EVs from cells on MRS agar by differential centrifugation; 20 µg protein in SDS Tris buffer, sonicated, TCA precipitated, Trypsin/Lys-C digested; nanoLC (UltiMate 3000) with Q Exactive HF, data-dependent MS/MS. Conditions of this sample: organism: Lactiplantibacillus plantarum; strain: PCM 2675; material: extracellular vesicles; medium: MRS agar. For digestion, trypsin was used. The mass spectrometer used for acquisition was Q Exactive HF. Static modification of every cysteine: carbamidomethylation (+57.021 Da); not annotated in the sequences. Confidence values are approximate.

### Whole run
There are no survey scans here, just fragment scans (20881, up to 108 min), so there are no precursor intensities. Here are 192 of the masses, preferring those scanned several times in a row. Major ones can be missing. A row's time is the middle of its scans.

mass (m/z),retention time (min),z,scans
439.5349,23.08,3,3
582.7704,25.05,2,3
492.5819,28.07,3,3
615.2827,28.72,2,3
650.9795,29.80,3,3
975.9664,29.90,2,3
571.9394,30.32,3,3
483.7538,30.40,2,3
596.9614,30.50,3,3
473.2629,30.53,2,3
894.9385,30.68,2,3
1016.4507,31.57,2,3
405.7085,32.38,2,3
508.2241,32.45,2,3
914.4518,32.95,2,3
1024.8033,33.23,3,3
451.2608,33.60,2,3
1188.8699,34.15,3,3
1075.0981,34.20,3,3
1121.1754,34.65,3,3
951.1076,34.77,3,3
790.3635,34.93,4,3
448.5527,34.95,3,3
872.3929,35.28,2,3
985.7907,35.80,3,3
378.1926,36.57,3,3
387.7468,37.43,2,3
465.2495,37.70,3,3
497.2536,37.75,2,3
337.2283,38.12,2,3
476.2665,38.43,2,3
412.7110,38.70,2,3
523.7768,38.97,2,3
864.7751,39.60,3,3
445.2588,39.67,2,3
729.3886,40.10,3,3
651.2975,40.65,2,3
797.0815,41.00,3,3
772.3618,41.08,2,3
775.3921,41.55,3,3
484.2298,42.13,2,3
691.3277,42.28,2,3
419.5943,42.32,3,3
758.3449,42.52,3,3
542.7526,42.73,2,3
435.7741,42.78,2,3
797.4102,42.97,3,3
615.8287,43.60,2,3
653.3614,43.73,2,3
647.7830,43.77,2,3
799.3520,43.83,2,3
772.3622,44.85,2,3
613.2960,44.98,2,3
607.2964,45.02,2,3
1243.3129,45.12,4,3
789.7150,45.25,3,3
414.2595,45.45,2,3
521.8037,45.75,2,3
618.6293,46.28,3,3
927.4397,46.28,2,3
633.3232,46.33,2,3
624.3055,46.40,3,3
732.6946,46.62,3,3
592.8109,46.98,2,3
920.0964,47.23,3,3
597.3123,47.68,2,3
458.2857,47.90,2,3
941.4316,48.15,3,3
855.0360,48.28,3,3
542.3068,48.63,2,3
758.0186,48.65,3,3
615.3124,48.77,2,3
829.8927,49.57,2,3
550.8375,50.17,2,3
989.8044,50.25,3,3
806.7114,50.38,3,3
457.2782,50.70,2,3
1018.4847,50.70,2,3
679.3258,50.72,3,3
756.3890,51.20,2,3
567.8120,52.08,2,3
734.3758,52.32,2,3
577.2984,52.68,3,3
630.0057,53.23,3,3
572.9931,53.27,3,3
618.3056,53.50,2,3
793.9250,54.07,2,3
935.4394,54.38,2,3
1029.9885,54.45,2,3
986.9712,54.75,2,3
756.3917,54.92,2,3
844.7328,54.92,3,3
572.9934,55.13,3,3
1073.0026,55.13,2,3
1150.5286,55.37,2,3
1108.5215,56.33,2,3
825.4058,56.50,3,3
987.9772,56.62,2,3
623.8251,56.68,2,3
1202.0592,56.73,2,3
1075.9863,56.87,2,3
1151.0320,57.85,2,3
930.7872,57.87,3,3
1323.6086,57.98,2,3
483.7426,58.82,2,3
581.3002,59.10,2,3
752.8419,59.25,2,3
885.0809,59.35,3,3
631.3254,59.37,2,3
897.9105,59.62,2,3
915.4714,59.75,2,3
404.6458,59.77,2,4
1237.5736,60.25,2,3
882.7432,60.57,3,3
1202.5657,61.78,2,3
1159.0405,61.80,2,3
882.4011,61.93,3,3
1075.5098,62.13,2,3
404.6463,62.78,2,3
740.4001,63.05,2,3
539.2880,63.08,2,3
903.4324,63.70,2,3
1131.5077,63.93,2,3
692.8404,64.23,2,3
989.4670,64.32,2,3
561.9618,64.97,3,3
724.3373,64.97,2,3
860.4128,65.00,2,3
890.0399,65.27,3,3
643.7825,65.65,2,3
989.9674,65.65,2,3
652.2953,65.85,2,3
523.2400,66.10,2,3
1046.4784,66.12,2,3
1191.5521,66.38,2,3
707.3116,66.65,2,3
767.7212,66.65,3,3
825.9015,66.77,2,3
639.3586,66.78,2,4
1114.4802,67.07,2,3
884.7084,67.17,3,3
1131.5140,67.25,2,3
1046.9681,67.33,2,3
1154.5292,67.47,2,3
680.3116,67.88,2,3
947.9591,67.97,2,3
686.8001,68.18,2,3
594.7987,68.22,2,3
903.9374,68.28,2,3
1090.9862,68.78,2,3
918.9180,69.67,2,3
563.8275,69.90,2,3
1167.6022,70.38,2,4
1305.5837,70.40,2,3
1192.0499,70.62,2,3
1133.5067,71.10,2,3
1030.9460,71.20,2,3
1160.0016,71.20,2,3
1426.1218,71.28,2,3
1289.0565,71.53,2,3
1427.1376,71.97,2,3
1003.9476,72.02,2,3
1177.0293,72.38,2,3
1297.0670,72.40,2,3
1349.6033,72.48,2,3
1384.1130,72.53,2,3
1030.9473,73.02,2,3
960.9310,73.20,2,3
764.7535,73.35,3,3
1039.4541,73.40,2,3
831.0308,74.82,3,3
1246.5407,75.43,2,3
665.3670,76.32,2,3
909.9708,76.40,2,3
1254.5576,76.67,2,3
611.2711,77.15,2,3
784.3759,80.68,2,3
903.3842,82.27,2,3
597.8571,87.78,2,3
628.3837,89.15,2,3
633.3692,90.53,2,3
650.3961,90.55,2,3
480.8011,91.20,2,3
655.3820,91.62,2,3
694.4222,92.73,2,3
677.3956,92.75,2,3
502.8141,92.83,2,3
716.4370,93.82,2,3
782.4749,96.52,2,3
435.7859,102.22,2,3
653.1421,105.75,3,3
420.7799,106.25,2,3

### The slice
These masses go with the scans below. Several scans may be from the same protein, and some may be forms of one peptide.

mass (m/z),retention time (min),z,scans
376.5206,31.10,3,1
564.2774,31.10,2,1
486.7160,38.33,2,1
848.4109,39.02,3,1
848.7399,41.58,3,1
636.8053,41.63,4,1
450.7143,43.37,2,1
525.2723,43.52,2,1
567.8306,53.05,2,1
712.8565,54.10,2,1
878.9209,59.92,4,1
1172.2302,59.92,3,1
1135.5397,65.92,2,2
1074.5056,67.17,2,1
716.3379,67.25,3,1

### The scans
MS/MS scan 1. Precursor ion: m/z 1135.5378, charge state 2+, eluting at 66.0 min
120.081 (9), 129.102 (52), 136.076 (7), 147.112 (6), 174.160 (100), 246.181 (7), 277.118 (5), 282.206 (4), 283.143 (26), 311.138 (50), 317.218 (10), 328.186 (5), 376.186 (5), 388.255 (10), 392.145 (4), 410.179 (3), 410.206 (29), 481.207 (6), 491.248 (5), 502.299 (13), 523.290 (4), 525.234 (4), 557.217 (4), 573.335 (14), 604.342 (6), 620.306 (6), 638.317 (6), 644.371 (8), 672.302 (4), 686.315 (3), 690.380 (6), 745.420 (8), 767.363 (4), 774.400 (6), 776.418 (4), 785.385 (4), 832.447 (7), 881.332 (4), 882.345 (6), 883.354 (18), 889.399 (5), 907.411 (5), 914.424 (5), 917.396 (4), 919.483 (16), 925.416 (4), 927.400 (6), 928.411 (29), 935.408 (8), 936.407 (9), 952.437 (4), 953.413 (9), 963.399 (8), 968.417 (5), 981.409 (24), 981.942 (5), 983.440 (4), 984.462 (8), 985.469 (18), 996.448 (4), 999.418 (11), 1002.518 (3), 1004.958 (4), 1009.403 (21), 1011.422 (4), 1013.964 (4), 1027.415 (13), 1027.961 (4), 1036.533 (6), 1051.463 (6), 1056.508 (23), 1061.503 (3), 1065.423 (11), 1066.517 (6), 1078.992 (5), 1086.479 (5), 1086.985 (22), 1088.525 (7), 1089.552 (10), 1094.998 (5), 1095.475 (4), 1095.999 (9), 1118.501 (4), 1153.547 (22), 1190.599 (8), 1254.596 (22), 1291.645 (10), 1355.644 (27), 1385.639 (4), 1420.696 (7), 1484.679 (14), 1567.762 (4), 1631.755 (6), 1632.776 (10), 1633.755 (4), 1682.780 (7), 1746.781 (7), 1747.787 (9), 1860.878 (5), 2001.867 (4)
Peaks accounted for: 129.10: y1-H2O+, 311.14: b2+, 410.21: b3+, 1355.64: y14+, 283.14: a2+, 1254.60: y13+, 1153.55: y12+, 919.48: y10+, 1484.68: y15+, 573.34: y6+, 502.30: y5+, 1089.55: y12-CH4SO+, 317.22: y3+, 1291.65: y14-CH4SO+, 388.26: y4+, 120.08: Imm-F, 1747.79: y17+ M+1, 644.37: y7+, 1190.60: y13-CH4SO+, 745.42: y8+, 136.08: Imm-Y, 246.18: y2+, 1420.70: y15-CH4SO+, 832.45: y9+, 1682.78: y17-CH4SO+, 1746.78: y17+, 1631.76: y16+, 638.32: b5+, 620.31: b5-H2O+, 147.11: y1+, 1066.52: y11+, 328.19: internal-VLD, 491.25: internal-YVLD, 914.42: b7+, 376.19: internal-LDF, 785.39: b6+, 392.15: internal-DFE, 1567.76: y16-CH4SO+, 523.29: b4+, 1061.50: y20++, 1002.52: y11-CH4SO+
Hits: {"FYVLDFETTSM(ox)SSTAANAAVK picked at isotope +1": "almost certain, 99%"}

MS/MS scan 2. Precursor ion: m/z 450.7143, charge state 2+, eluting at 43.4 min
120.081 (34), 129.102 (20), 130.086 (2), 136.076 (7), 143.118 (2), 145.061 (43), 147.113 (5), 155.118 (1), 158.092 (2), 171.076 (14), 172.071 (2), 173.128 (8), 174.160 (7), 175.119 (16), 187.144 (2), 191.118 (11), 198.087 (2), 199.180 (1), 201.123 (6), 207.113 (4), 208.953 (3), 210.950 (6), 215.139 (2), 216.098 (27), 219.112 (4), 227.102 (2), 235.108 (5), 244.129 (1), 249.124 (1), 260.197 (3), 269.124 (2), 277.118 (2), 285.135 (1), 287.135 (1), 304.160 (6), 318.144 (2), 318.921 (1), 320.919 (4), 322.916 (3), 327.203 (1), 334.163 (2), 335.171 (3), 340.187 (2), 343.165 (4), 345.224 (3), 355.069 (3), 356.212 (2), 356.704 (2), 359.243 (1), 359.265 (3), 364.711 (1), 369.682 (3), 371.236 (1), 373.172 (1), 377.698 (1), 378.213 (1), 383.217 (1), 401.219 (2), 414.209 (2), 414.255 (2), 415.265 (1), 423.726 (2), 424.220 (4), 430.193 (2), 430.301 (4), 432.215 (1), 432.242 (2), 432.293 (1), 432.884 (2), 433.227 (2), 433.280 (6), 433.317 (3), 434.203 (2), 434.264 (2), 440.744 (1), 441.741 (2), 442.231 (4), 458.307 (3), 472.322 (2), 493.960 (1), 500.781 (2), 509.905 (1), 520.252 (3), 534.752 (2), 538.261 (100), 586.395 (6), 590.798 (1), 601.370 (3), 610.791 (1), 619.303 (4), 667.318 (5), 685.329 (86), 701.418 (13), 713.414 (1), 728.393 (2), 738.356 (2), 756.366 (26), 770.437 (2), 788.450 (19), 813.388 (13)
Peaks accounted for: 538.26: y4+, 685.33: y5+, 145.06: b2+, 120.08: Imm-F, 216.10: b3+, 756.37: y6+, 175.12: y1+, 813.39: y7+, 191.12: internal-AF-CO, 304.16: y2+, 667.32: y5-H2O+, 235.11: internal-FS, 343.17: y5++, 207.11: internal-FS-CO, 219.11: internal-AF, 520.25: y4-H2O+, 369.68: y6-H2O++, 434.20: y3-NH3+, 158.09: y1-NH3+, 198.09: b3-H2O+, 334.16: y5-H2O++, 738.36: y6-H2O+, 277.12: internal-FE, 249.12: internal-FE-CO, 287.14: y2-NH3+
Hits: {"SGAFSFER": "almost certain, 99%"}

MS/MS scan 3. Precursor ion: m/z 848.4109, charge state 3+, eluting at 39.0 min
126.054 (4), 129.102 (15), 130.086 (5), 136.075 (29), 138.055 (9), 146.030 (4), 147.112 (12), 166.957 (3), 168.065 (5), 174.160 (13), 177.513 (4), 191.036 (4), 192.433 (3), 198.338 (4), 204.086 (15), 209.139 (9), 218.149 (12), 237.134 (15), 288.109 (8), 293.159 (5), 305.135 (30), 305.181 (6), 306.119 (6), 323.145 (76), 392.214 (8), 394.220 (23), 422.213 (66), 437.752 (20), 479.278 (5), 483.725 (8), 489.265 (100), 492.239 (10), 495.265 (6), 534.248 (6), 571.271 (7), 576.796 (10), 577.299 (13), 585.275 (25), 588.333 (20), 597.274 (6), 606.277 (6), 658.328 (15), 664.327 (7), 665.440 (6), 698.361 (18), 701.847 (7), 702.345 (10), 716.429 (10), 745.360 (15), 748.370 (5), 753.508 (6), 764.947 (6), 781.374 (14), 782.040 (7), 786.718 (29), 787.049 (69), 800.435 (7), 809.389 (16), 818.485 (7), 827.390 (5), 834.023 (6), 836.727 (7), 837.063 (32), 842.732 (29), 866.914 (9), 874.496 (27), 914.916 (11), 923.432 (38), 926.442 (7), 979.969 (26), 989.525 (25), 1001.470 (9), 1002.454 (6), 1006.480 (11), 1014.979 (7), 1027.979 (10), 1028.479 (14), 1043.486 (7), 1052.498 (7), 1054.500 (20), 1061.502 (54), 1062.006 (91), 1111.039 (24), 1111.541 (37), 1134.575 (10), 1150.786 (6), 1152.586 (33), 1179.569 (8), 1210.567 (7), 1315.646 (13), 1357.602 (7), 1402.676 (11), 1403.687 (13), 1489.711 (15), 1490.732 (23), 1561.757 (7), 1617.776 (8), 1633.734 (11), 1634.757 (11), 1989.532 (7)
Peaks accounted for: 489.27: y5+, 1062.01: y20++ M+1, 323.15: b3+, 787.05: y22+++ M+1, 422.21: b4+, 1061.50: y20++, 923.43: y18++, 1111.54: y21++ M+1, 1152.59: y11+, 305.14: b3-H2O+, 842.73: p-NH3+++, 136.08: Imm-Y, 786.72: y22+++, 874.50: y9+, 979.97: y19++, 989.53: y10+, 585.28: b5+, 1111.04: y21++, 394.22: a4+, 437.75: y9++, 588.33: y6+, 1054.50: b10+, 698.36: b6+, 809.39: y16++, 745.36: y14++, 129.10: y1-H2O+, 658.33: y12++, 237.13: internal-HV, 1489.71: y14+, 1028.48: b19++ M+1, 1315.65: y12+, 577.30: y11++ M+1, 1403.69: y13+ M+1, 147.11: y1+, 218.15: y2+, 1402.68: y13+, 914.92: y18-NH3++, 576.80: y11++, 702.35: y13++ M+1, 1027.98: b19++, 716.43: y7+, 1134.58: y11-H2O+, 492.24: b9++, 209.14: internal-HV-CO, 483.73: b9-NH3++, 1617.78: y16+, 392.21: y4+, 1179.57: y22++, 1210.57: b12-H2O+, 1052.50: y20-H2O++, 926.44: b8+, 701.85: y13++, 571.27: b11++, 305.18: y3+, 606.28: b12-NH3++, 306.12: b3-NH3+, 495.27: y10++, 130.09: y1-NH3+
Hits: {"GQHVYLNNGASSYYDGTKVPSSAK": "almost certain, 99%"}

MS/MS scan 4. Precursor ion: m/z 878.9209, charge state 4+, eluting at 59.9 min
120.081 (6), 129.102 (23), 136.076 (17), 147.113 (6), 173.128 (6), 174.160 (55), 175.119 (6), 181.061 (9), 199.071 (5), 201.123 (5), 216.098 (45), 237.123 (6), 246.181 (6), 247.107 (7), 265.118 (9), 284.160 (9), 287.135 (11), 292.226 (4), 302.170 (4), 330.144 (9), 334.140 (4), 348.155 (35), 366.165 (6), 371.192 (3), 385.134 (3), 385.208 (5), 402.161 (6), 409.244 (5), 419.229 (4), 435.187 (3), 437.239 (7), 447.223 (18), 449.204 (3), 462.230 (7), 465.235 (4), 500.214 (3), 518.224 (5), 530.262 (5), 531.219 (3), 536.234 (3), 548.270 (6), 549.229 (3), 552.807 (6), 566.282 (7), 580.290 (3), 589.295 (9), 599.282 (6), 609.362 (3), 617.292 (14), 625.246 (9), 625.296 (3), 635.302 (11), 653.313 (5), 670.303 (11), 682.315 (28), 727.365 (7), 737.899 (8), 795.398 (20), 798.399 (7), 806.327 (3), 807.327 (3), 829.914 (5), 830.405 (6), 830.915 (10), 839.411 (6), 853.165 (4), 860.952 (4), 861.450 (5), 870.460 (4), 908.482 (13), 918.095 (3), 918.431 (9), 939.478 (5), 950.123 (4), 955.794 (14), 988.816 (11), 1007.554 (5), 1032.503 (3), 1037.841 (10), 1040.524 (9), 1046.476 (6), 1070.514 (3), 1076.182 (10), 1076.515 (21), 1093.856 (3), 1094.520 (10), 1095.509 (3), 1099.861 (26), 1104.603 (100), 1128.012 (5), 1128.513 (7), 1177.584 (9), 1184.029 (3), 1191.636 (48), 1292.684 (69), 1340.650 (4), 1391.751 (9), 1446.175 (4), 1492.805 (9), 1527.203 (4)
Peaks accounted for: 216.10: b2+, 1099.86: y28+++, 129.10: y1-H2O+, 1076.52: y27+++ M+1, 136.08: Imm-Y, 955.79: y24+++, 287.14: b3+, 988.82: y25+++, 1037.84: y26+++, 1076.18: y27+++, 918.43: y23+++ M+1, 1177.58: y10+, 589.30: y10++, 1040.52: y9+, 1128.51: y19++ M+1, 727.37: y12++, 246.18: y2+, 1046.48: y18++, 147.11: y1+, 402.16: b4+, 120.08: Imm-F, 409.24: y3+, 199.07: b2-NH3+, 1128.01: y19++, 939.48: y8+, 334.14: internal-ADF, 1340.65: y11+, 549.23: b5+, 385.13: b4-NH3+, 918.10: y23+++, 609.36: y5+, 531.22: b5-H2O+, 580.29: y10-H2O++
Hits: {"SQADFVINRVQYGSSYEDLYHTSNESLYVK": "almost certain, 99%"}
Likely also present: YTTVTSPVIIGYTADR, 2+, precursor 878.96. Ions: 175.12: y1+, 265.12: b2+, 366.17: b3+, 462.23: y4+, 465.24: b4+, 566.28: b5+, 625.30: y5+, 653.31: b6+, 682.32: y6+, 795.40: y7+, 908.48: y8+, 1007.55: y9+, 1104.60: y10+, 1191.64: y11+, 1292.68: y12+, 1391.75: y13+, 1492.81: y14+

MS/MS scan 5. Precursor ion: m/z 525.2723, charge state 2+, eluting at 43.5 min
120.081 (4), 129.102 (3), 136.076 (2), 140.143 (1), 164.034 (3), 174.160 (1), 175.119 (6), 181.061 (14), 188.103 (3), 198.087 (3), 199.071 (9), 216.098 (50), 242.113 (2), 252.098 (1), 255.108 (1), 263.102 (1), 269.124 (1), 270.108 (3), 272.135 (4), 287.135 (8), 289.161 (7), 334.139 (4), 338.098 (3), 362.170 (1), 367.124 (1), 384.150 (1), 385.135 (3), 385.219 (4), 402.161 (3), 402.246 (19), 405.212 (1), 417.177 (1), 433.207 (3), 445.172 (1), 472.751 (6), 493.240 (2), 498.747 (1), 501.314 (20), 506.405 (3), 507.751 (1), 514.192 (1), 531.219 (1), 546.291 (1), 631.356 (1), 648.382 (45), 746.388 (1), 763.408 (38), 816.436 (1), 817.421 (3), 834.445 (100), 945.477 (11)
Against scan 4, this peptide measures about 2463.12 Da lighter. Recurring here: scan 4's b2+, b3+ and b4+.
Peaks accounted for: 834.45: y7+, 216.10: b2+, 648.38: y5+, 763.41: y6+, 501.31: y4+, 402.25: y3+, 945.48: y8-NH3+, 199.07: b2-NH3+, 287.14: b3+, 289.16: y2+, 472.75: y8-H2O++, 175.12: y1+, 120.08: Imm-F, 272.14: y2-NH3+, 385.22: y3-NH3+, 334.14: internal-ADF, 433.21: internal-ADFV, 402.16: b4+, 385.14: b4-NH3+, 188.10: a2+, 270.11: b3-NH3+, 198.09: b2-H2O+, 817.42: y7-NH3+, 384.15: b4-H2O+, 362.17: internal-DFV, 746.39: y6-NH3+, 263.10: internal-DF, 269.12: b3-H2O+, 816.44: y7-H2O+, 631.36: y5-NH3+, 531.22: b5-H2O+
Hits: {"SQADFVINR": "almost certain, 99%"}

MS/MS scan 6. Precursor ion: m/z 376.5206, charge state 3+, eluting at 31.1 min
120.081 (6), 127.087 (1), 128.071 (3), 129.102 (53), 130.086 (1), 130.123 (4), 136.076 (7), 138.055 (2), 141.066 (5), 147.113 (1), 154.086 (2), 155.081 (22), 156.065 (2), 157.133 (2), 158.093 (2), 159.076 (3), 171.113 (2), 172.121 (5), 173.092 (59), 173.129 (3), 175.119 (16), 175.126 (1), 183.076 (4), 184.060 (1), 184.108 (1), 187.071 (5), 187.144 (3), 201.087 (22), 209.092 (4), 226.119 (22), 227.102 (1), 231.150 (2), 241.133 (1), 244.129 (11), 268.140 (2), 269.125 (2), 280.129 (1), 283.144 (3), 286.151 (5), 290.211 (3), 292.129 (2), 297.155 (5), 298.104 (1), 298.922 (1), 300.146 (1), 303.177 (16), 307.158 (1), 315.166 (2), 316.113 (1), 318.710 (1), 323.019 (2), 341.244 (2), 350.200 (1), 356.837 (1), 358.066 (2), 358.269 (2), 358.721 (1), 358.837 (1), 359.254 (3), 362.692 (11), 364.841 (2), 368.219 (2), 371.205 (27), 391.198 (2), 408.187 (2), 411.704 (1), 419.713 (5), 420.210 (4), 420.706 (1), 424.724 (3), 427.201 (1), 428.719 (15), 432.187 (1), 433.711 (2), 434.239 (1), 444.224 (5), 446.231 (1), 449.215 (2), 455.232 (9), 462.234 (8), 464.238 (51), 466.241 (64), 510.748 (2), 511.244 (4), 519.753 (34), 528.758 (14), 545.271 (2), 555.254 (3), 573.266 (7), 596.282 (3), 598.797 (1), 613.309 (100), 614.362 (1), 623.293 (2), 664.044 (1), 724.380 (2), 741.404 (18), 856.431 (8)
Peaks accounted for: 613.31: y4+, 466.24: y3+, 173.09: a2+, 464.24: y7++, 519.75: y8-H2O++, 371.21: y5++, 201.09: b2+, 741.40: y5+, 303.18: y2+, 175.12: y1+, 428.72: y6++, 528.76: y8++, 244.13: a3+, 362.69: y5-NH3++, 455.23: y7-H2O++, 856.43: y6+, 462.23: internal-ADKF, 136.08: Imm-Y, 120.08: Imm-F, 286.15: y2-NH3+, 419.71: y6-H2O++, 187.07: internal-AD, 420.21: y6-NH3++, 183.08: b2-H2O+, 159.08: internal-AD-CO, 596.28: y4-NH3+, 315.17: internal-ADK, 724.38: y5-NH3+, 292.13: internal-YQ, 391.20: internal-DKF, 158.09: y1-NH3+, 449.22: y3-NH3+, 298.10: internal-EAD-H2O, 307.16: y4++, 316.11: internal-EAD
Hits: {"AEADKFYQR": "almost certain, 99%"}

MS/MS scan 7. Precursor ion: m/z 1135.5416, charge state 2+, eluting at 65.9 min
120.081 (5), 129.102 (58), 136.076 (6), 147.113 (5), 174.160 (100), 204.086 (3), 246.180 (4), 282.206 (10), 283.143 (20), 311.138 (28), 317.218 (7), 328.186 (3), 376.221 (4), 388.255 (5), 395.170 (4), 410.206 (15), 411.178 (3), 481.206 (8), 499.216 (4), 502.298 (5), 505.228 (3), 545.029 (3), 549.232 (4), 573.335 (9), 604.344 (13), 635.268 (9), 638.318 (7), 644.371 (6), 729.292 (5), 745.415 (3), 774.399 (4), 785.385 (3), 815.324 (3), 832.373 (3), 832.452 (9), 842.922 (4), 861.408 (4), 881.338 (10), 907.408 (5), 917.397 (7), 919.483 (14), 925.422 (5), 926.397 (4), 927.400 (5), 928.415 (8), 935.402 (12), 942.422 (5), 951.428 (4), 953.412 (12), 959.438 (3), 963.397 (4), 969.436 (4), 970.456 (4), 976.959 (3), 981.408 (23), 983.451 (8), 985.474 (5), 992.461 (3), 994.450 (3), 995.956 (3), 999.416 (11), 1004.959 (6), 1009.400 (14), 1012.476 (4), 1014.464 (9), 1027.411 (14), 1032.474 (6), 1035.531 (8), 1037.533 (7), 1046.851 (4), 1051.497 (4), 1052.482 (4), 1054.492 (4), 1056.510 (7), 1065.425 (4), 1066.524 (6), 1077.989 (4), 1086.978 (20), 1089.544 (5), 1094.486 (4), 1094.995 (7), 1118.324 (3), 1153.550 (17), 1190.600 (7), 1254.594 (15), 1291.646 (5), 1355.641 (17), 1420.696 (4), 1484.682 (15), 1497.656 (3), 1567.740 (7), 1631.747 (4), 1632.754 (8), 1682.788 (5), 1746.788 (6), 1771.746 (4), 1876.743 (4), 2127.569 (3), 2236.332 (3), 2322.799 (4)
Peaks accounted for: 129.10: y1-H2O+, 311.14: b2+, 283.14: a2+, 1355.64: y14+, 1153.55: y12+, 1254.59: y13+, 410.21: b3+, 1484.68: y15+, 919.48: y10+, 832.45: y9+, 573.34: y6+, 1632.75: y16+ M+1, 1190.60: y13-CH4SO+, 317.22: y3+, 638.32: b5+, 644.37: y7+, 1066.52: y11+, 1746.79: y17+, 136.08: Imm-Y, 1291.65: y14-CH4SO+, 147.11: y1+, 388.26: y4+, 120.08: Imm-F, 502.30: y5+, 1682.79: y17-CH4SO+, 1420.70: y15-CH4SO+, 1631.75: y16+, 246.18: y2+, 376.22: internal-YVL, 745.42: y8+, 785.39: b6+, 505.23: internal-LDFE, 328.19: internal-VLD
Hits: {"FYVLDFETTSM(ox)SSTAANAAVK picked at isotope +1": "almost certain, 99%"}

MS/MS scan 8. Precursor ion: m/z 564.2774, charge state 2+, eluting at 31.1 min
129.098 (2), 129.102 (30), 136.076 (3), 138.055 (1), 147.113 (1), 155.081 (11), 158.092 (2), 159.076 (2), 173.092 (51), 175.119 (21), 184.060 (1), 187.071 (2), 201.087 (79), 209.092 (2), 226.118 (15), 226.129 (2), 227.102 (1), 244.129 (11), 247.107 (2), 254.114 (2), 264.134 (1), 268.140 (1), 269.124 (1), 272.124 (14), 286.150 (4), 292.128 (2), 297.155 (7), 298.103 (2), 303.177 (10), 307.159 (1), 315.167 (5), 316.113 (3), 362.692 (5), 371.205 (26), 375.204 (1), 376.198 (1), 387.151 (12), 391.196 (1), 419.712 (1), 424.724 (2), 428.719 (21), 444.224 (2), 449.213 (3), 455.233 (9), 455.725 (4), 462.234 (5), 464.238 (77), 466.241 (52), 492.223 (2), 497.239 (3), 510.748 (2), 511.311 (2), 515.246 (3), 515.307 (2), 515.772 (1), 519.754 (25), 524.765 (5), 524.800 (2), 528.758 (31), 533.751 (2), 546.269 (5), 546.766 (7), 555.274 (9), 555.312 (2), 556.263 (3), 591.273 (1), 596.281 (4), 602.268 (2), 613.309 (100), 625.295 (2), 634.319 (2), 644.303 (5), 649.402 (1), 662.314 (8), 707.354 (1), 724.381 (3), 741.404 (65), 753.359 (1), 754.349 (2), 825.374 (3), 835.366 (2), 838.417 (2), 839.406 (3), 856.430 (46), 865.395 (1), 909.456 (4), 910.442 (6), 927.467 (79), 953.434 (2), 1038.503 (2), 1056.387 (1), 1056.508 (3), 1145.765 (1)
Same neutral mass as scan 6, at another charge and at about the same time. The peaks in common include scan 6's y4+, y4++, y5+, y5++, y6+, y6++, y7++ and y8++.
Peaks accounted for: 613.31: y4+, 201.09: b2+, 927.47: y7+, 464.24: y7++, 741.40: y5+, 466.24: y3+, 173.09: a2+, 856.43: y6+, 528.76: y8++, 371.21: y5++, 519.75: y8-H2O++, 175.12: y1+, 428.72: y6++, 272.12: b3+, 387.15: b4+, 244.13: a3+, 303.18: y2+, 555.27: p-H2O++, 455.23: y7-H2O++, 662.31: b6+, 910.44: y7-NH3+, 362.69: y5-NH3++, 462.23: internal-ADKF, 315.17: internal-ADK, 644.30: b6-H2O+, 909.46: y7-H2O+, 596.28: y4-NH3+, 286.15: y2-NH3+, 455.73: y7-NH3++, 497.24: b5-H2O+, 724.38: y5-NH3+, 515.25: b5+, 136.08: Imm-Y, 825.37: b7+, 839.41: y6-NH3+, 1056.51: y8+, 449.21: y3-NH3+, 316.11: internal-EAD, 292.13: internal-YQ, 953.43: b8+, 254.11: b3-H2O+, 838.42: y6-H2O+, 298.10: internal-EAD-H2O, 634.32: a6+, 158.09: y1-NH3+, 187.07: internal-AD, 159.08: internal-AD-CO, 1038.50: y8-H2O+, 419.71: y6-H2O++, 391.20: internal-DKF, 307.16: y4++, 264.13: internal-YQ-CO
Hits: {"AEADKFYQR": "almost certain, 99%"}

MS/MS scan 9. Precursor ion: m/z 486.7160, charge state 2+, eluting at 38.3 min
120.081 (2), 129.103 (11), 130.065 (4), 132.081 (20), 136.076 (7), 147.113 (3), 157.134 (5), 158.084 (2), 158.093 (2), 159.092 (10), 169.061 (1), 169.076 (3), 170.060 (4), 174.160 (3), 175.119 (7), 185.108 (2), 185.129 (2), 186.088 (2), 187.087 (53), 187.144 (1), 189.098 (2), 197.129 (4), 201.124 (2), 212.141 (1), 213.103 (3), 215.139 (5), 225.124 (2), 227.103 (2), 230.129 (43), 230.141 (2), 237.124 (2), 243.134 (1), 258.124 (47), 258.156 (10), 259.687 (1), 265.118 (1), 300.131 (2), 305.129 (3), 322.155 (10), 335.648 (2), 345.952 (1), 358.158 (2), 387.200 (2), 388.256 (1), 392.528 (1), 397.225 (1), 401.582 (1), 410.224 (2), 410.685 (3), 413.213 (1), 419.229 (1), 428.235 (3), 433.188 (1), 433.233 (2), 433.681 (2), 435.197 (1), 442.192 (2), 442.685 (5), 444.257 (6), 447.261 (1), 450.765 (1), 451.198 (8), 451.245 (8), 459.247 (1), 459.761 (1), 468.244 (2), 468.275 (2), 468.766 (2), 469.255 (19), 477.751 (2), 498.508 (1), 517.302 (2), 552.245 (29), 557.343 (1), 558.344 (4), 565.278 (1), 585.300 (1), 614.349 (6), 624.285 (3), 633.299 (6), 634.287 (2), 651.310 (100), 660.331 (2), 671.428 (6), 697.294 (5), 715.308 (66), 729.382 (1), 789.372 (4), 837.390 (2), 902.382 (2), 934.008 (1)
Peaks accounted for: 651.31: y5-CH4SO+, 715.31: y5+, 258.12: b2+, 230.13: a2+, 552.25: y4+, 322.16: y2+, 258.16: y2-CH4SO+, 159.09: Imm-W, 451.20: y3+, 136.08: Imm-Y, 175.12: y1+, 442.69: y6-NH3++, 697.29: y5-H2O+, 305.13: y2-NH3+, 387.20: y3-CH4SO+, 442.19: y6-H2O++, 837.39: y6-CH4SO+, 358.16: y5++, 158.09: y1-NH3+, 433.19: y3-H2O+
Hits: {"AWYTEM(ox)R": "almost certain, 98%"}

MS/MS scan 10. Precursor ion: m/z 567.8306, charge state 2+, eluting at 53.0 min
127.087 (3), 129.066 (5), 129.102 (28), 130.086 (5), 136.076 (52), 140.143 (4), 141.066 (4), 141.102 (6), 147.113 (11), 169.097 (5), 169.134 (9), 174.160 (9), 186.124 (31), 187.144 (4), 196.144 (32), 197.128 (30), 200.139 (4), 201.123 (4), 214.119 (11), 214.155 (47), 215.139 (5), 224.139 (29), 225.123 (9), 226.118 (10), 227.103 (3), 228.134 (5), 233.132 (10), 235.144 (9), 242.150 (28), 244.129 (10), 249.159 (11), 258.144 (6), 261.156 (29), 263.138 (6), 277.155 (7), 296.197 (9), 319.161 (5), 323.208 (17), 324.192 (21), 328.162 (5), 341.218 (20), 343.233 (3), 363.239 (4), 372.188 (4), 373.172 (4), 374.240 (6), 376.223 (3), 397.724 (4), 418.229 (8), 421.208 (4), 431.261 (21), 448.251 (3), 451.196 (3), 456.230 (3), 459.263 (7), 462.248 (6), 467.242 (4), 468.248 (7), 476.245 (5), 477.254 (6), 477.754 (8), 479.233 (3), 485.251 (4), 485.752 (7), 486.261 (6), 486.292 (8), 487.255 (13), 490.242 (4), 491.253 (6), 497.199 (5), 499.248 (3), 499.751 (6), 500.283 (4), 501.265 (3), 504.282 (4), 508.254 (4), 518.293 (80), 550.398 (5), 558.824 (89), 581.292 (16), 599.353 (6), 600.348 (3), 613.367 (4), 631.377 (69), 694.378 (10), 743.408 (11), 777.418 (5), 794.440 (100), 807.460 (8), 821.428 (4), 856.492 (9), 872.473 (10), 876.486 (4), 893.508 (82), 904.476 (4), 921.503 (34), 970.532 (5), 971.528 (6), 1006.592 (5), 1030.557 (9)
Peaks accounted for: 794.44: y7+, 558.82: p-H2O++, 893.51: y8+, 518.29: y5+, 631.38: y6+, 136.08: Imm-Y, 214.16: a2+, 224.14: b2-H2O+, 261.16: y2+, 129.10: y1-H2O+, 242.15: b2+, 324.19: b3-NH3+, 431.26: y4+, 341.22: b3+, 323.21: b3-H2O+, 487.26: b4-NH3+, 147.11: y1+, 743.41: b7-H2O+, 249.16: internal-YL-CO, 244.13: y2-NH3+, 856.49: b8-H2O+, 225.12: b2-NH3+, 235.14: internal-VY-CO, 277.16: internal-YL, 263.14: internal-VY, 258.14: internal-LSG, 971.53: b9-NH3+, 599.35: b5-H2O+, 374.24: y3+, 130.09: y1-NH3+, 970.53: b9-H2O+, 777.42: y7-NH3+, 1006.59: y9+, 228.13: internal-LN, 876.49: y8-NH3+, 500.28: y5-H2O+, 613.37: y6-H2O+, 397.72: y7++, 421.21: internal-YLSG, 504.28: b4+, 200.14: internal-LN-CO, 372.19: internal-SGLN, 201.12: internal-LS, 501.27: y5-NH3+, 376.22: internal-LVY
Hits: {"QLVYLSGLNK": "almost certain, 99%"}
Likely also present: NVNLIYVGDK, 2+, precursor 567.81. Ions: 214.12: b2+, 319.16: y3+, 328.16: b3+, 418.23: y4+, 581.29: y5+, 694.38: y6+, 807.46: y7+, 921.50: y8+

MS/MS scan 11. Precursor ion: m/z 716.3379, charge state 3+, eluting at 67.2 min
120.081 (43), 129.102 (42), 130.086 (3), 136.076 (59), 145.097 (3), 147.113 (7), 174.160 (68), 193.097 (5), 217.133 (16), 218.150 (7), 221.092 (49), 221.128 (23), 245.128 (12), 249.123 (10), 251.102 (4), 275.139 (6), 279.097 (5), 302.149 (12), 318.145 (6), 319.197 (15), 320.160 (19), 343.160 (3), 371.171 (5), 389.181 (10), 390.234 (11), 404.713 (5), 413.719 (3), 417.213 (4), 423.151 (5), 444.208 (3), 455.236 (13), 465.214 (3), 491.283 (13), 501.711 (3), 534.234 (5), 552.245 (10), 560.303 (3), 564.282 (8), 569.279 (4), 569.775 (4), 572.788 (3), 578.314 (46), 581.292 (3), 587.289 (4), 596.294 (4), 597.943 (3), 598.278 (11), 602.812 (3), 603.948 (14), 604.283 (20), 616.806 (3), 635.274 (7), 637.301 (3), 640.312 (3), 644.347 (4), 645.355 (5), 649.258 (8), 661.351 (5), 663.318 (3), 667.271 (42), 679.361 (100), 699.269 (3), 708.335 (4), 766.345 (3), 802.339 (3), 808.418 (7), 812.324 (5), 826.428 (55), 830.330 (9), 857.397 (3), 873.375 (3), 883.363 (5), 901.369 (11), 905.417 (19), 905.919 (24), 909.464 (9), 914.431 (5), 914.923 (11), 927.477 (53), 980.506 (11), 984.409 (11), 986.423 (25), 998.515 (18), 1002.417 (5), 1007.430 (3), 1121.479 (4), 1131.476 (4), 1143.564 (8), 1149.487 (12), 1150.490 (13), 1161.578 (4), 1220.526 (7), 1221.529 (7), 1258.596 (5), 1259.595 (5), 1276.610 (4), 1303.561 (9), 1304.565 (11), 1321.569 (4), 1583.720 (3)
Peaks accounted for: 679.36: y7+, 136.08: Imm-Y, 826.43: y8+, 927.48: y9+, 221.09: b2+, 578.31: y6+, 120.08: Imm-F, 667.27: internal-PFGSYD, 129.10: y1-H2O+, 986.42: b9+, 905.92: y17-NH3++, 221.13: internal-TF-CO, 905.42: y17-H2O++, 320.16: b3+, 998.52: y10+, 217.13: internal-PF-CO, 319.20: y3+, 491.28: y5+, 1150.49: b10+ M+1, 455.24: y9-H2O++, 302.15: b3-H2O+, 245.13: internal-PF, 1149.49: b10+, 390.23: y4+, 980.51: y10-H2O+, 1304.57: b12-H2O+ M+1, 249.12: internal-TF, 389.18: internal-PFGS, 552.25: internal-PFGSY, 909.46: y9-H2O+, 1303.56: b12-H2O+, 564.28: b5+, 1143.56: y11-H2O+, 1221.53: b11+ M+1, 147.11: y1+, 808.42: y8-H2O+, 218.15: y2+, 1220.53: b11+, 423.15: internal-GSYD, 914.43: y17++, 279.10: internal-YD, 1259.60: y12-H2O+ M+1, 1258.60: y12-H2O+, 661.35: y7-H2O+, 404.71: y8-H2O++, 193.10: a2+, 1276.61: y12+, 1321.57: b12+, 1131.48: b10-H2O+, 251.10: internal-SY, 708.34: b7+, 1161.58: y11+, 417.21: b4+, 130.09: y1-NH3+, 413.72: y8++, 560.30: y6-H2O+, 1583.72: y15+, 581.29: y11++
Hits: {"YGVPFGSYDYATFTSTATAK": "almost certain, 99%"}

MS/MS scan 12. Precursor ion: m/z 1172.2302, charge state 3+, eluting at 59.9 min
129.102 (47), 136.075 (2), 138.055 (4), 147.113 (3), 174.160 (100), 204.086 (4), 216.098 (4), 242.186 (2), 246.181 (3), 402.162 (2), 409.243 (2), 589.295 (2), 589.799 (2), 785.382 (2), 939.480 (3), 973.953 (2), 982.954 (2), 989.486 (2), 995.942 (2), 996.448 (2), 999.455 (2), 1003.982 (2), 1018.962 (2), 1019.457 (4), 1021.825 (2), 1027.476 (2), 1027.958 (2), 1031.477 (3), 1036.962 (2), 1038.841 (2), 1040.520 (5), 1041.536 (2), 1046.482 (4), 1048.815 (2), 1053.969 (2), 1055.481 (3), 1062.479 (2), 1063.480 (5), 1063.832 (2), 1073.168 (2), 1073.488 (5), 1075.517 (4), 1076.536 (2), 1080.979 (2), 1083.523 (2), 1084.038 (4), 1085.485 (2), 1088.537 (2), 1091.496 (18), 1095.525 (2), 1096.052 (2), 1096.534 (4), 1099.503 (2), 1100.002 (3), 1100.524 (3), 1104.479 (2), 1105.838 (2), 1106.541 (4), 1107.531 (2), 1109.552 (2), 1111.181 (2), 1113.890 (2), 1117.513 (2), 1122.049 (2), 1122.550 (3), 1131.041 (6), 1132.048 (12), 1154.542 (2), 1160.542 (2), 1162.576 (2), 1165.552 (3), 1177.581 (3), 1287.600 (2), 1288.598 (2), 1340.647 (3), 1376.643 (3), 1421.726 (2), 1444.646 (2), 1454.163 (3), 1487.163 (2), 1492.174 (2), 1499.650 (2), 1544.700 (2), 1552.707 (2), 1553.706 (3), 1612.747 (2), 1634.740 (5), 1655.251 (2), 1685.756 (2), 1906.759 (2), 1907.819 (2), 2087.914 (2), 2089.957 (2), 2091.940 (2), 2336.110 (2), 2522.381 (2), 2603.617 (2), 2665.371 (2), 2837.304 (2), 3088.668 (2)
Peaks accounted for: 129.10: y1-H2O+, 1040.52: y9+, 216.10: b2+, 1046.48: y18++, 939.48: y8+, 1165.55: p-H2O+++, 1177.58: y10+, 147.11: y1+, 1376.64: y23++, 246.18: y2+, 1340.65: y11+, 136.08: Imm-Y, 589.80: y10++ M+1, 409.24: y3+, 1421.73: b12+, 589.30: y10++, 1287.60: b22++, 1160.54: y10-NH3+, 1552.71: b27++, 1487.16: b26-H2O++, 2091.94: y18+, 2336.11: b20+, 402.16: b4+
Hits: {"SQADFVINRVQYGSSYEDLYHTSNESLYVK picked at isotope +2": "highly likely, 90%"}

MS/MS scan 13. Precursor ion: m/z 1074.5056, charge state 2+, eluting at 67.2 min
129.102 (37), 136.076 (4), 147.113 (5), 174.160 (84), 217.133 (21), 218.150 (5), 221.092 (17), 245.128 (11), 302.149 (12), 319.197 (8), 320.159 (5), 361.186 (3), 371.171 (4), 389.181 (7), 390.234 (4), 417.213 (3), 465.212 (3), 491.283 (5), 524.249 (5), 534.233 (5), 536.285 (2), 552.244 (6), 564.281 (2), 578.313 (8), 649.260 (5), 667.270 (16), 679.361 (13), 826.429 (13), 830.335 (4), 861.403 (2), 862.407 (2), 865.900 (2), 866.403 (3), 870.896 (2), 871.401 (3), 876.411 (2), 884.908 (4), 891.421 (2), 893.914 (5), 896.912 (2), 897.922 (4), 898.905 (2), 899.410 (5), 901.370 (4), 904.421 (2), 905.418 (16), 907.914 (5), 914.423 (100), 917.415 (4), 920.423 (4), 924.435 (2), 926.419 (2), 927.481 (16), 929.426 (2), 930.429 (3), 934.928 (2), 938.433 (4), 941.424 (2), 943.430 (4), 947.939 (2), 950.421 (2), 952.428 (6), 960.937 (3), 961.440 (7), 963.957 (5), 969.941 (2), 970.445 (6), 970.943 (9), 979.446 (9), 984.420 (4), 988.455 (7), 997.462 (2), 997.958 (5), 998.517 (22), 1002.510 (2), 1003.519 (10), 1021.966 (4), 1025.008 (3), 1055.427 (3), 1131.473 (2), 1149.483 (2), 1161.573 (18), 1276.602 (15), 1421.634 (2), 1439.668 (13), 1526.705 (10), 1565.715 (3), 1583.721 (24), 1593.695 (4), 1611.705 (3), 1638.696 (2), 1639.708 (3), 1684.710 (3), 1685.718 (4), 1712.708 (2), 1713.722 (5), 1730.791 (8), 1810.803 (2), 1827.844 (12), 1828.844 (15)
Peaks accounted for: 914.42: y17++, 129.10: y1-H2O+, 1583.72: y15+, 998.52: y10+, 217.13: internal-PF-CO, 1161.57: y11+, 221.09: b2+, 927.48: y9+, 667.27: internal-PFGSYD, 905.42: y17-H2O++, 1276.60: y12+, 1828.84: y17+ M+1, 679.36: y7+, 1439.67: y13+, 826.43: y8+, 302.15: b3-H2O+, 1827.84: y17+, 245.13: internal-PF, 1526.71: y14+, 319.20: y3+, 578.31: y6+, 1730.79: y16+, 389.18: internal-PFGS, 552.24: internal-PFGSY, 218.15: y2+, 963.96: y18++, 491.28: y5+, 320.16: b3+, 147.11: y1+, 390.23: y4+, 136.08: Imm-Y, 417.21: b4+, 871.40: b8+, 1639.71: b15-H2O+ M+1, 1565.72: y15-H2O+, 866.40: y16++ M+1, 564.28: b5+, 1131.47: b10-H2O+, 1810.80: b17-H2O+, 1149.48: b10+, 1638.70: b15-H2O+, 865.90: y16++, 536.29: a5+
Hits: {"YGVPFGSYDYATFTSTATAK picked at isotope +1": "almost certain, 99%"}

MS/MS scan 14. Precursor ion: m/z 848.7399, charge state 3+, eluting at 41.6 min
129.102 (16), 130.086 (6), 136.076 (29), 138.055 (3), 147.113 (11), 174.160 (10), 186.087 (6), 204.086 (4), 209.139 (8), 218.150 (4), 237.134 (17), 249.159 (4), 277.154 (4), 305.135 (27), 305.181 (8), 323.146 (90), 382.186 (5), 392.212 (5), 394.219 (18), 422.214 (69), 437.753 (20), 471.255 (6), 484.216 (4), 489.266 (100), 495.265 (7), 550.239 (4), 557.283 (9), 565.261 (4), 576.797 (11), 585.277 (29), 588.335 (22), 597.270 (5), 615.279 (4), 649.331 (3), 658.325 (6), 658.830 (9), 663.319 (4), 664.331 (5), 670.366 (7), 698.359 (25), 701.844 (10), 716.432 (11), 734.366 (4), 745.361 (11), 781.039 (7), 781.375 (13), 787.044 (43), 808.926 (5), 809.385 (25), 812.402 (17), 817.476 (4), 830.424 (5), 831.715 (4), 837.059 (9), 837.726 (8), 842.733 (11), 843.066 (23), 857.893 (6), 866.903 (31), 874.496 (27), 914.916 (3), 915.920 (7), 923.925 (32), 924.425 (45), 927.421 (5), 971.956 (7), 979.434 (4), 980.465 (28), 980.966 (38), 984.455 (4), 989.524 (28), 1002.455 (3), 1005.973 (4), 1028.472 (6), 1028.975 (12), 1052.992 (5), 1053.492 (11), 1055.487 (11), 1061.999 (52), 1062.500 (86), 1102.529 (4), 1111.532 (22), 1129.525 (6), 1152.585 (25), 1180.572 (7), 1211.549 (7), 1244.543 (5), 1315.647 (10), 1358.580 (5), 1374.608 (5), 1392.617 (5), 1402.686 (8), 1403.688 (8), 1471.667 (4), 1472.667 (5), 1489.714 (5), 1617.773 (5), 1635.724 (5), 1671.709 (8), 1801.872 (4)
Compared with scan 3, the neutral mass is about 0.99 Da heavier. The peaks in common include scan 3's y12+, y12++, y13+, y13++, y14+, y14++, y16+ and y16++. Moved by the same mass, divided by the ion's charge: scan 3's b8+ to 927.42, b10+ to 1055.49, b19++ to 1028.47, y18++ to 923.93, y19++ to 980.47.
Peaks accounted for: 489.27: y5+, 323.15: b3+, 1062.50: y20++ M+1, 422.21: b4+, 1062.00: y20++, 924.43: y18++ M+1, 787.04: y22+++, 980.97: y19++ M+1, 923.93: y18++, 866.90: y17++, 585.28: b5+, 136.08: Imm-Y, 989.52: y10+, 980.47: y19++, 305.14: b3-H2O+, 874.50: y9+, 1152.59: y11+, 809.39: y16++, 698.36: b6+, 843.07: p-NH3+++, 1111.53: y21++, 588.34: y6+, 437.75: y9++, 394.22: a4+, 237.13: internal-HV, 812.40: b7+, 129.10: y1-H2O+, 1028.98: b19++ M+1, 716.43: y7+, 1053.49: y20-NH3++, 745.36: y14++, 576.80: y11++, 147.11: y1+, 1055.49: b10+, 842.73: p-H2O+++, 1315.65: y12+, 701.84: y13++, 658.83: y12++ M+1, 557.28: a5+, 209.14: internal-HV-CO, 1403.69: y13+ M+1, 305.18: y3+, 1402.69: y13+, 670.37: a6+, 1211.55: b12-H2O+, 495.27: y10++, 971.96: y19-NH3++, 471.26: y5-H2O+, 857.89: y17-H2O++, 130.09: y1-NH3+, 186.09: b2+, 658.33: y12++, 1028.47: b19++, 1617.77: y16+, 1489.71: y14+, 1392.62: b13+, 1374.61: b13-H2O+, 1052.99: y20-H2O++, 392.21: y4+, 927.42: b8+, 218.15: y2+, 615.28: b12++, 1102.53: y21-H2O++, 984.46: b9+, 277.15: internal-YL, 817.48: y8+, 249.16: internal-YL-CO, 484.22: b9-NH3++, 914.92: y18-H2O++
Hits: {"GQHVYLNN(deam)GASSYYDGTKVPSSAK": "almost certain, 99%"}

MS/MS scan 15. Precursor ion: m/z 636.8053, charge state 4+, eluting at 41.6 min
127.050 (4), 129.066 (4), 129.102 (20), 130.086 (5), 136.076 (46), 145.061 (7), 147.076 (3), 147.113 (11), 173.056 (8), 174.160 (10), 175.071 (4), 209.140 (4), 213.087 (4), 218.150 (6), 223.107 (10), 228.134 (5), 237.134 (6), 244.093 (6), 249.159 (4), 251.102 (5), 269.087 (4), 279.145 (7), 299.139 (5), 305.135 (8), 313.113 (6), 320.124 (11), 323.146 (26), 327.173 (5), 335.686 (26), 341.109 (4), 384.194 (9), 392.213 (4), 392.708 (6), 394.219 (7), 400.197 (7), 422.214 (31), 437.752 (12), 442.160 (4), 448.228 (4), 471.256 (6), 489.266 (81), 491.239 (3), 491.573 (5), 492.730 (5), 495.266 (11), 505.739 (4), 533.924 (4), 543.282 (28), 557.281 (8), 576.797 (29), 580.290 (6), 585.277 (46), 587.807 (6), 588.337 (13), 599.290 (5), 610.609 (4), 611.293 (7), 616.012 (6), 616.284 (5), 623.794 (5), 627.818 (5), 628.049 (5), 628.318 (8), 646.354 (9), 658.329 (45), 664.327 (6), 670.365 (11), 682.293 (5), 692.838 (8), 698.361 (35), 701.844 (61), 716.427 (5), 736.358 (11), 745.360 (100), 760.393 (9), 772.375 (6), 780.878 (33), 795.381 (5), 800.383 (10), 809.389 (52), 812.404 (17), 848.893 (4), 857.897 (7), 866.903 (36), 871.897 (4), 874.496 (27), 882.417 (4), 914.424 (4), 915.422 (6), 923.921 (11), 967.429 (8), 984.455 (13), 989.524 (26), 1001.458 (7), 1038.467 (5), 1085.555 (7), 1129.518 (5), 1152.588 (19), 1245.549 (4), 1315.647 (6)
Same neutral mass as scan 14, at another charge and at about the same time. Shared peaks include that scan's y11++, y12+, y12++, y13++, y14++, y16++, y17++ and y18++.
Peaks accounted for: 745.36: y14++, 489.27: y5+, 701.84: y13++, 809.39: y16++, 136.08: Imm-Y, 585.28: b5+, 658.33: y12++, 866.90: y17++, 698.36: b6+, 780.88: y15++, 422.21: b4+, 576.80: y11++, 874.50: y9+, 323.15: b3+, 989.52: y10+, 129.10: y1-H2O+, 1152.59: y11+, 812.40: b7+, 984.46: b9+, 588.34: y6+, 437.75: y9++, 147.11: y1+, 670.37: a6+, 923.92: y18++, 736.36: y14-H2O++, 495.27: y10++, 800.38: y16-H2O++, 223.11: internal-SY-CO, 692.84: y13-H2O++, 557.28: a5+, 305.14: b3-H2O+, 967.43: b9-NH3+, 173.06: internal-N(deam)G, 857.90: y17-H2O++, 400.20: internal-HVY, 394.22: a4+, 145.06: internal-N(deam)G-CO, 471.26: y5-H2O+, 1315.65: y12+, 237.13: internal-HV, 218.15: y2+, 244.09: internal-N(deam)GA, 251.10: internal-SY, 228.13: internal-LN, 716.43: y7+, 130.09: y1-NH3+, 492.73: b9++, 1038.47: b10-NH3+, 795.38: b7-NH3+, 616.28: y18+++, 209.14: internal-HV-CO, 392.21: y4+, 175.07: internal-SS, 442.16: internal-YYD, 129.07: internal-GA, 147.08: internal-SS-CO
Hits: {"GQHVYLNN(deam)GASSYYDGTKVPSSAK": "highly likely, 90%"}

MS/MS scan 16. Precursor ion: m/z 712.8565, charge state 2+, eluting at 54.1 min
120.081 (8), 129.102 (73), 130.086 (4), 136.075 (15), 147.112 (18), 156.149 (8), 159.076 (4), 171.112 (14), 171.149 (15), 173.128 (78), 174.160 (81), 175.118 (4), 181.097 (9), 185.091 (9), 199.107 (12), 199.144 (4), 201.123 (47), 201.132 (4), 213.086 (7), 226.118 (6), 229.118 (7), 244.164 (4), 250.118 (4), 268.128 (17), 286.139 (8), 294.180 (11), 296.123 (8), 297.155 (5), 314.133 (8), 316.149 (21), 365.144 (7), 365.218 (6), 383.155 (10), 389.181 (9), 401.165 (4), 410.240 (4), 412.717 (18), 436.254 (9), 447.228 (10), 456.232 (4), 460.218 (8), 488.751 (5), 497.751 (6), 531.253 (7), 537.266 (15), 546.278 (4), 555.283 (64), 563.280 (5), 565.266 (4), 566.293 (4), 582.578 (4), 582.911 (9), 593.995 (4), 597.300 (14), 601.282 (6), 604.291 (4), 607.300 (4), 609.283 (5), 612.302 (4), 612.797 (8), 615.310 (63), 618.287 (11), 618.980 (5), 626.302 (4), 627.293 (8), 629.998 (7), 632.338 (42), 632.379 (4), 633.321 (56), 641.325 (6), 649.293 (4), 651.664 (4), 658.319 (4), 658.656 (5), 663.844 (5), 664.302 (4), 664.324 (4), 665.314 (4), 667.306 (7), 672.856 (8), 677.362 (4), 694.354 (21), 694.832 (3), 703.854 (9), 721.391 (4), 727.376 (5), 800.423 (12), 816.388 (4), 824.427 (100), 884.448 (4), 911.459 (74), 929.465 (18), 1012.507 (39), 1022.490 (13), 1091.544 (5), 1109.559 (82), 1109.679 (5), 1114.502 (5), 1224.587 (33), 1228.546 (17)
Peaks accounted for: 824.43: y7+, 1109.56: y10+, 173.13: a2+, 911.46: y8+, 129.10: y1-H2O+, 555.28: y10++, 201.12: b2+, 1012.51: y9+, 1224.59: y11+, 316.15: b3+, 412.72: y7++, 147.11: y1+, 268.13: internal-PTS-H2O, 136.08: Imm-Y, 171.11: internal-PT-CO, 199.11: internal-PT, 294.18: y2+, 447.23: y8-H2O++, 703.85: p-H2O++, 181.10: internal-PT-H2O, 436.25: y4+, 389.18: internal-PYQ, 185.09: internal-SP, 612.80: y11++, 314.13: internal-DPT, 286.14: internal-PTS, 296.12: internal-DPT-H2O, 120.08: Imm-F, 460.22: internal-PYQA, 531.25: internal-PYQAA, 229.12: internal-LD, 213.09: internal-DP, 497.75: y9-H2O++, 365.22: y3+, 601.28: b6+, 727.38: y6+, 1091.54: y10-H2O+, 1114.50: b11-NH3+, 401.17: internal-DPTS, 130.09: y1-NH3+, 456.23: y8++, 546.28: y10-H2O++
Hits: {"SLDPTSPYQAAFK": "almost certain, 99%"}

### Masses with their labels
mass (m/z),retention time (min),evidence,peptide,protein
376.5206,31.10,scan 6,AEADKFYQR,Phage lysin glycosyl hydrolase family 25 (A0AAP1EH18)
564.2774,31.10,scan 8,AEADKFYQR,Phage lysin glycosyl hydrolase family 25 (A0AAP1EH18)
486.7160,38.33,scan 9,AWYTEM(ox)R,Phage lysin glycosyl hydrolase family 25 (A0AAP1EH18)
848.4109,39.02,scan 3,GQHVYLNNGASSYYDGTKVPSSAK,Phage lysin glycosyl hydrolase family 25 (A0AAP1EH18)
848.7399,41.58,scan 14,GQHVYLNN(deam)GASSYYDGTKVPSSAK,Phage lysin glycosyl hydrolase family 25 (A0AAP1EH18)
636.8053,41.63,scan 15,GQHVYLNN(deam)GASSYYDGTKVPSSAK,Phage lysin glycosyl hydrolase family 25 (A0AAP1EH18)
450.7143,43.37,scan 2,SGAFSFER,Cysteine desulfurase (A0ABD7IP75)
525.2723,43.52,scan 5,SQADFVINR,Phage lysin glycosyl hydrolase family 25 (A0AAP1EH18)
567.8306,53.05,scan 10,QLVYLSGLNK,Phage lysin glycosyl hydrolase family 25 (A0AAP1EH18)
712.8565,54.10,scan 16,SLDPTSPYQAAFK,Cysteine desulfurase (A0ABD7IP75)
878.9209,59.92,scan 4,SQADFVINRVQYGSSYEDLYHTSNESLYVK,Phage lysin glycosyl hydrolase family 25 (A0AAP1EH18)
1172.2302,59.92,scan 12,SQADFVINRVQYGSSYEDLYHTSNESLYVK picked at isotope +2,Phage lysin glycosyl hydrolase family 25 (A0AAP1EH18)
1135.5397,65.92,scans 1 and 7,FYVLDFETTSM(ox)SSTAANAAVK picked at isotope +1,Phage lysin glycosyl hydrolase family 25 (A0AAP1EH18)
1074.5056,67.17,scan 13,YGVPFGSYDYATFTSTATAK picked at isotope +1,Phage lysin glycosyl hydrolase family 25 (A0AAP1EH18)
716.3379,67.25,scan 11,YGVPFGSYDYATFTSTATAK,Phage lysin glycosyl hydrolase family 25 (A0AAP1EH18)

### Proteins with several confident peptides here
- Scans 1, 3, 4, 5, 6, 7, 8, 9, 10, 11, 12, 13, 14 and 15: 8 peptides of Phage lysin glycosyl hydrolase family 25 (NAB2_0996, A0AAP1EH18, Lactiplantibacillus plantarum). These scans cover residues 50-108, 115-142, 247-270 and 289-298 of its 447 residues.
- Scans 2 and 16: 2 peptides of Cysteine desulfurase (D6U18_09750, A0ABD7IP75, Lactiplantibacillus pentosus). These scans cover residues 37-57 of its 113 residues.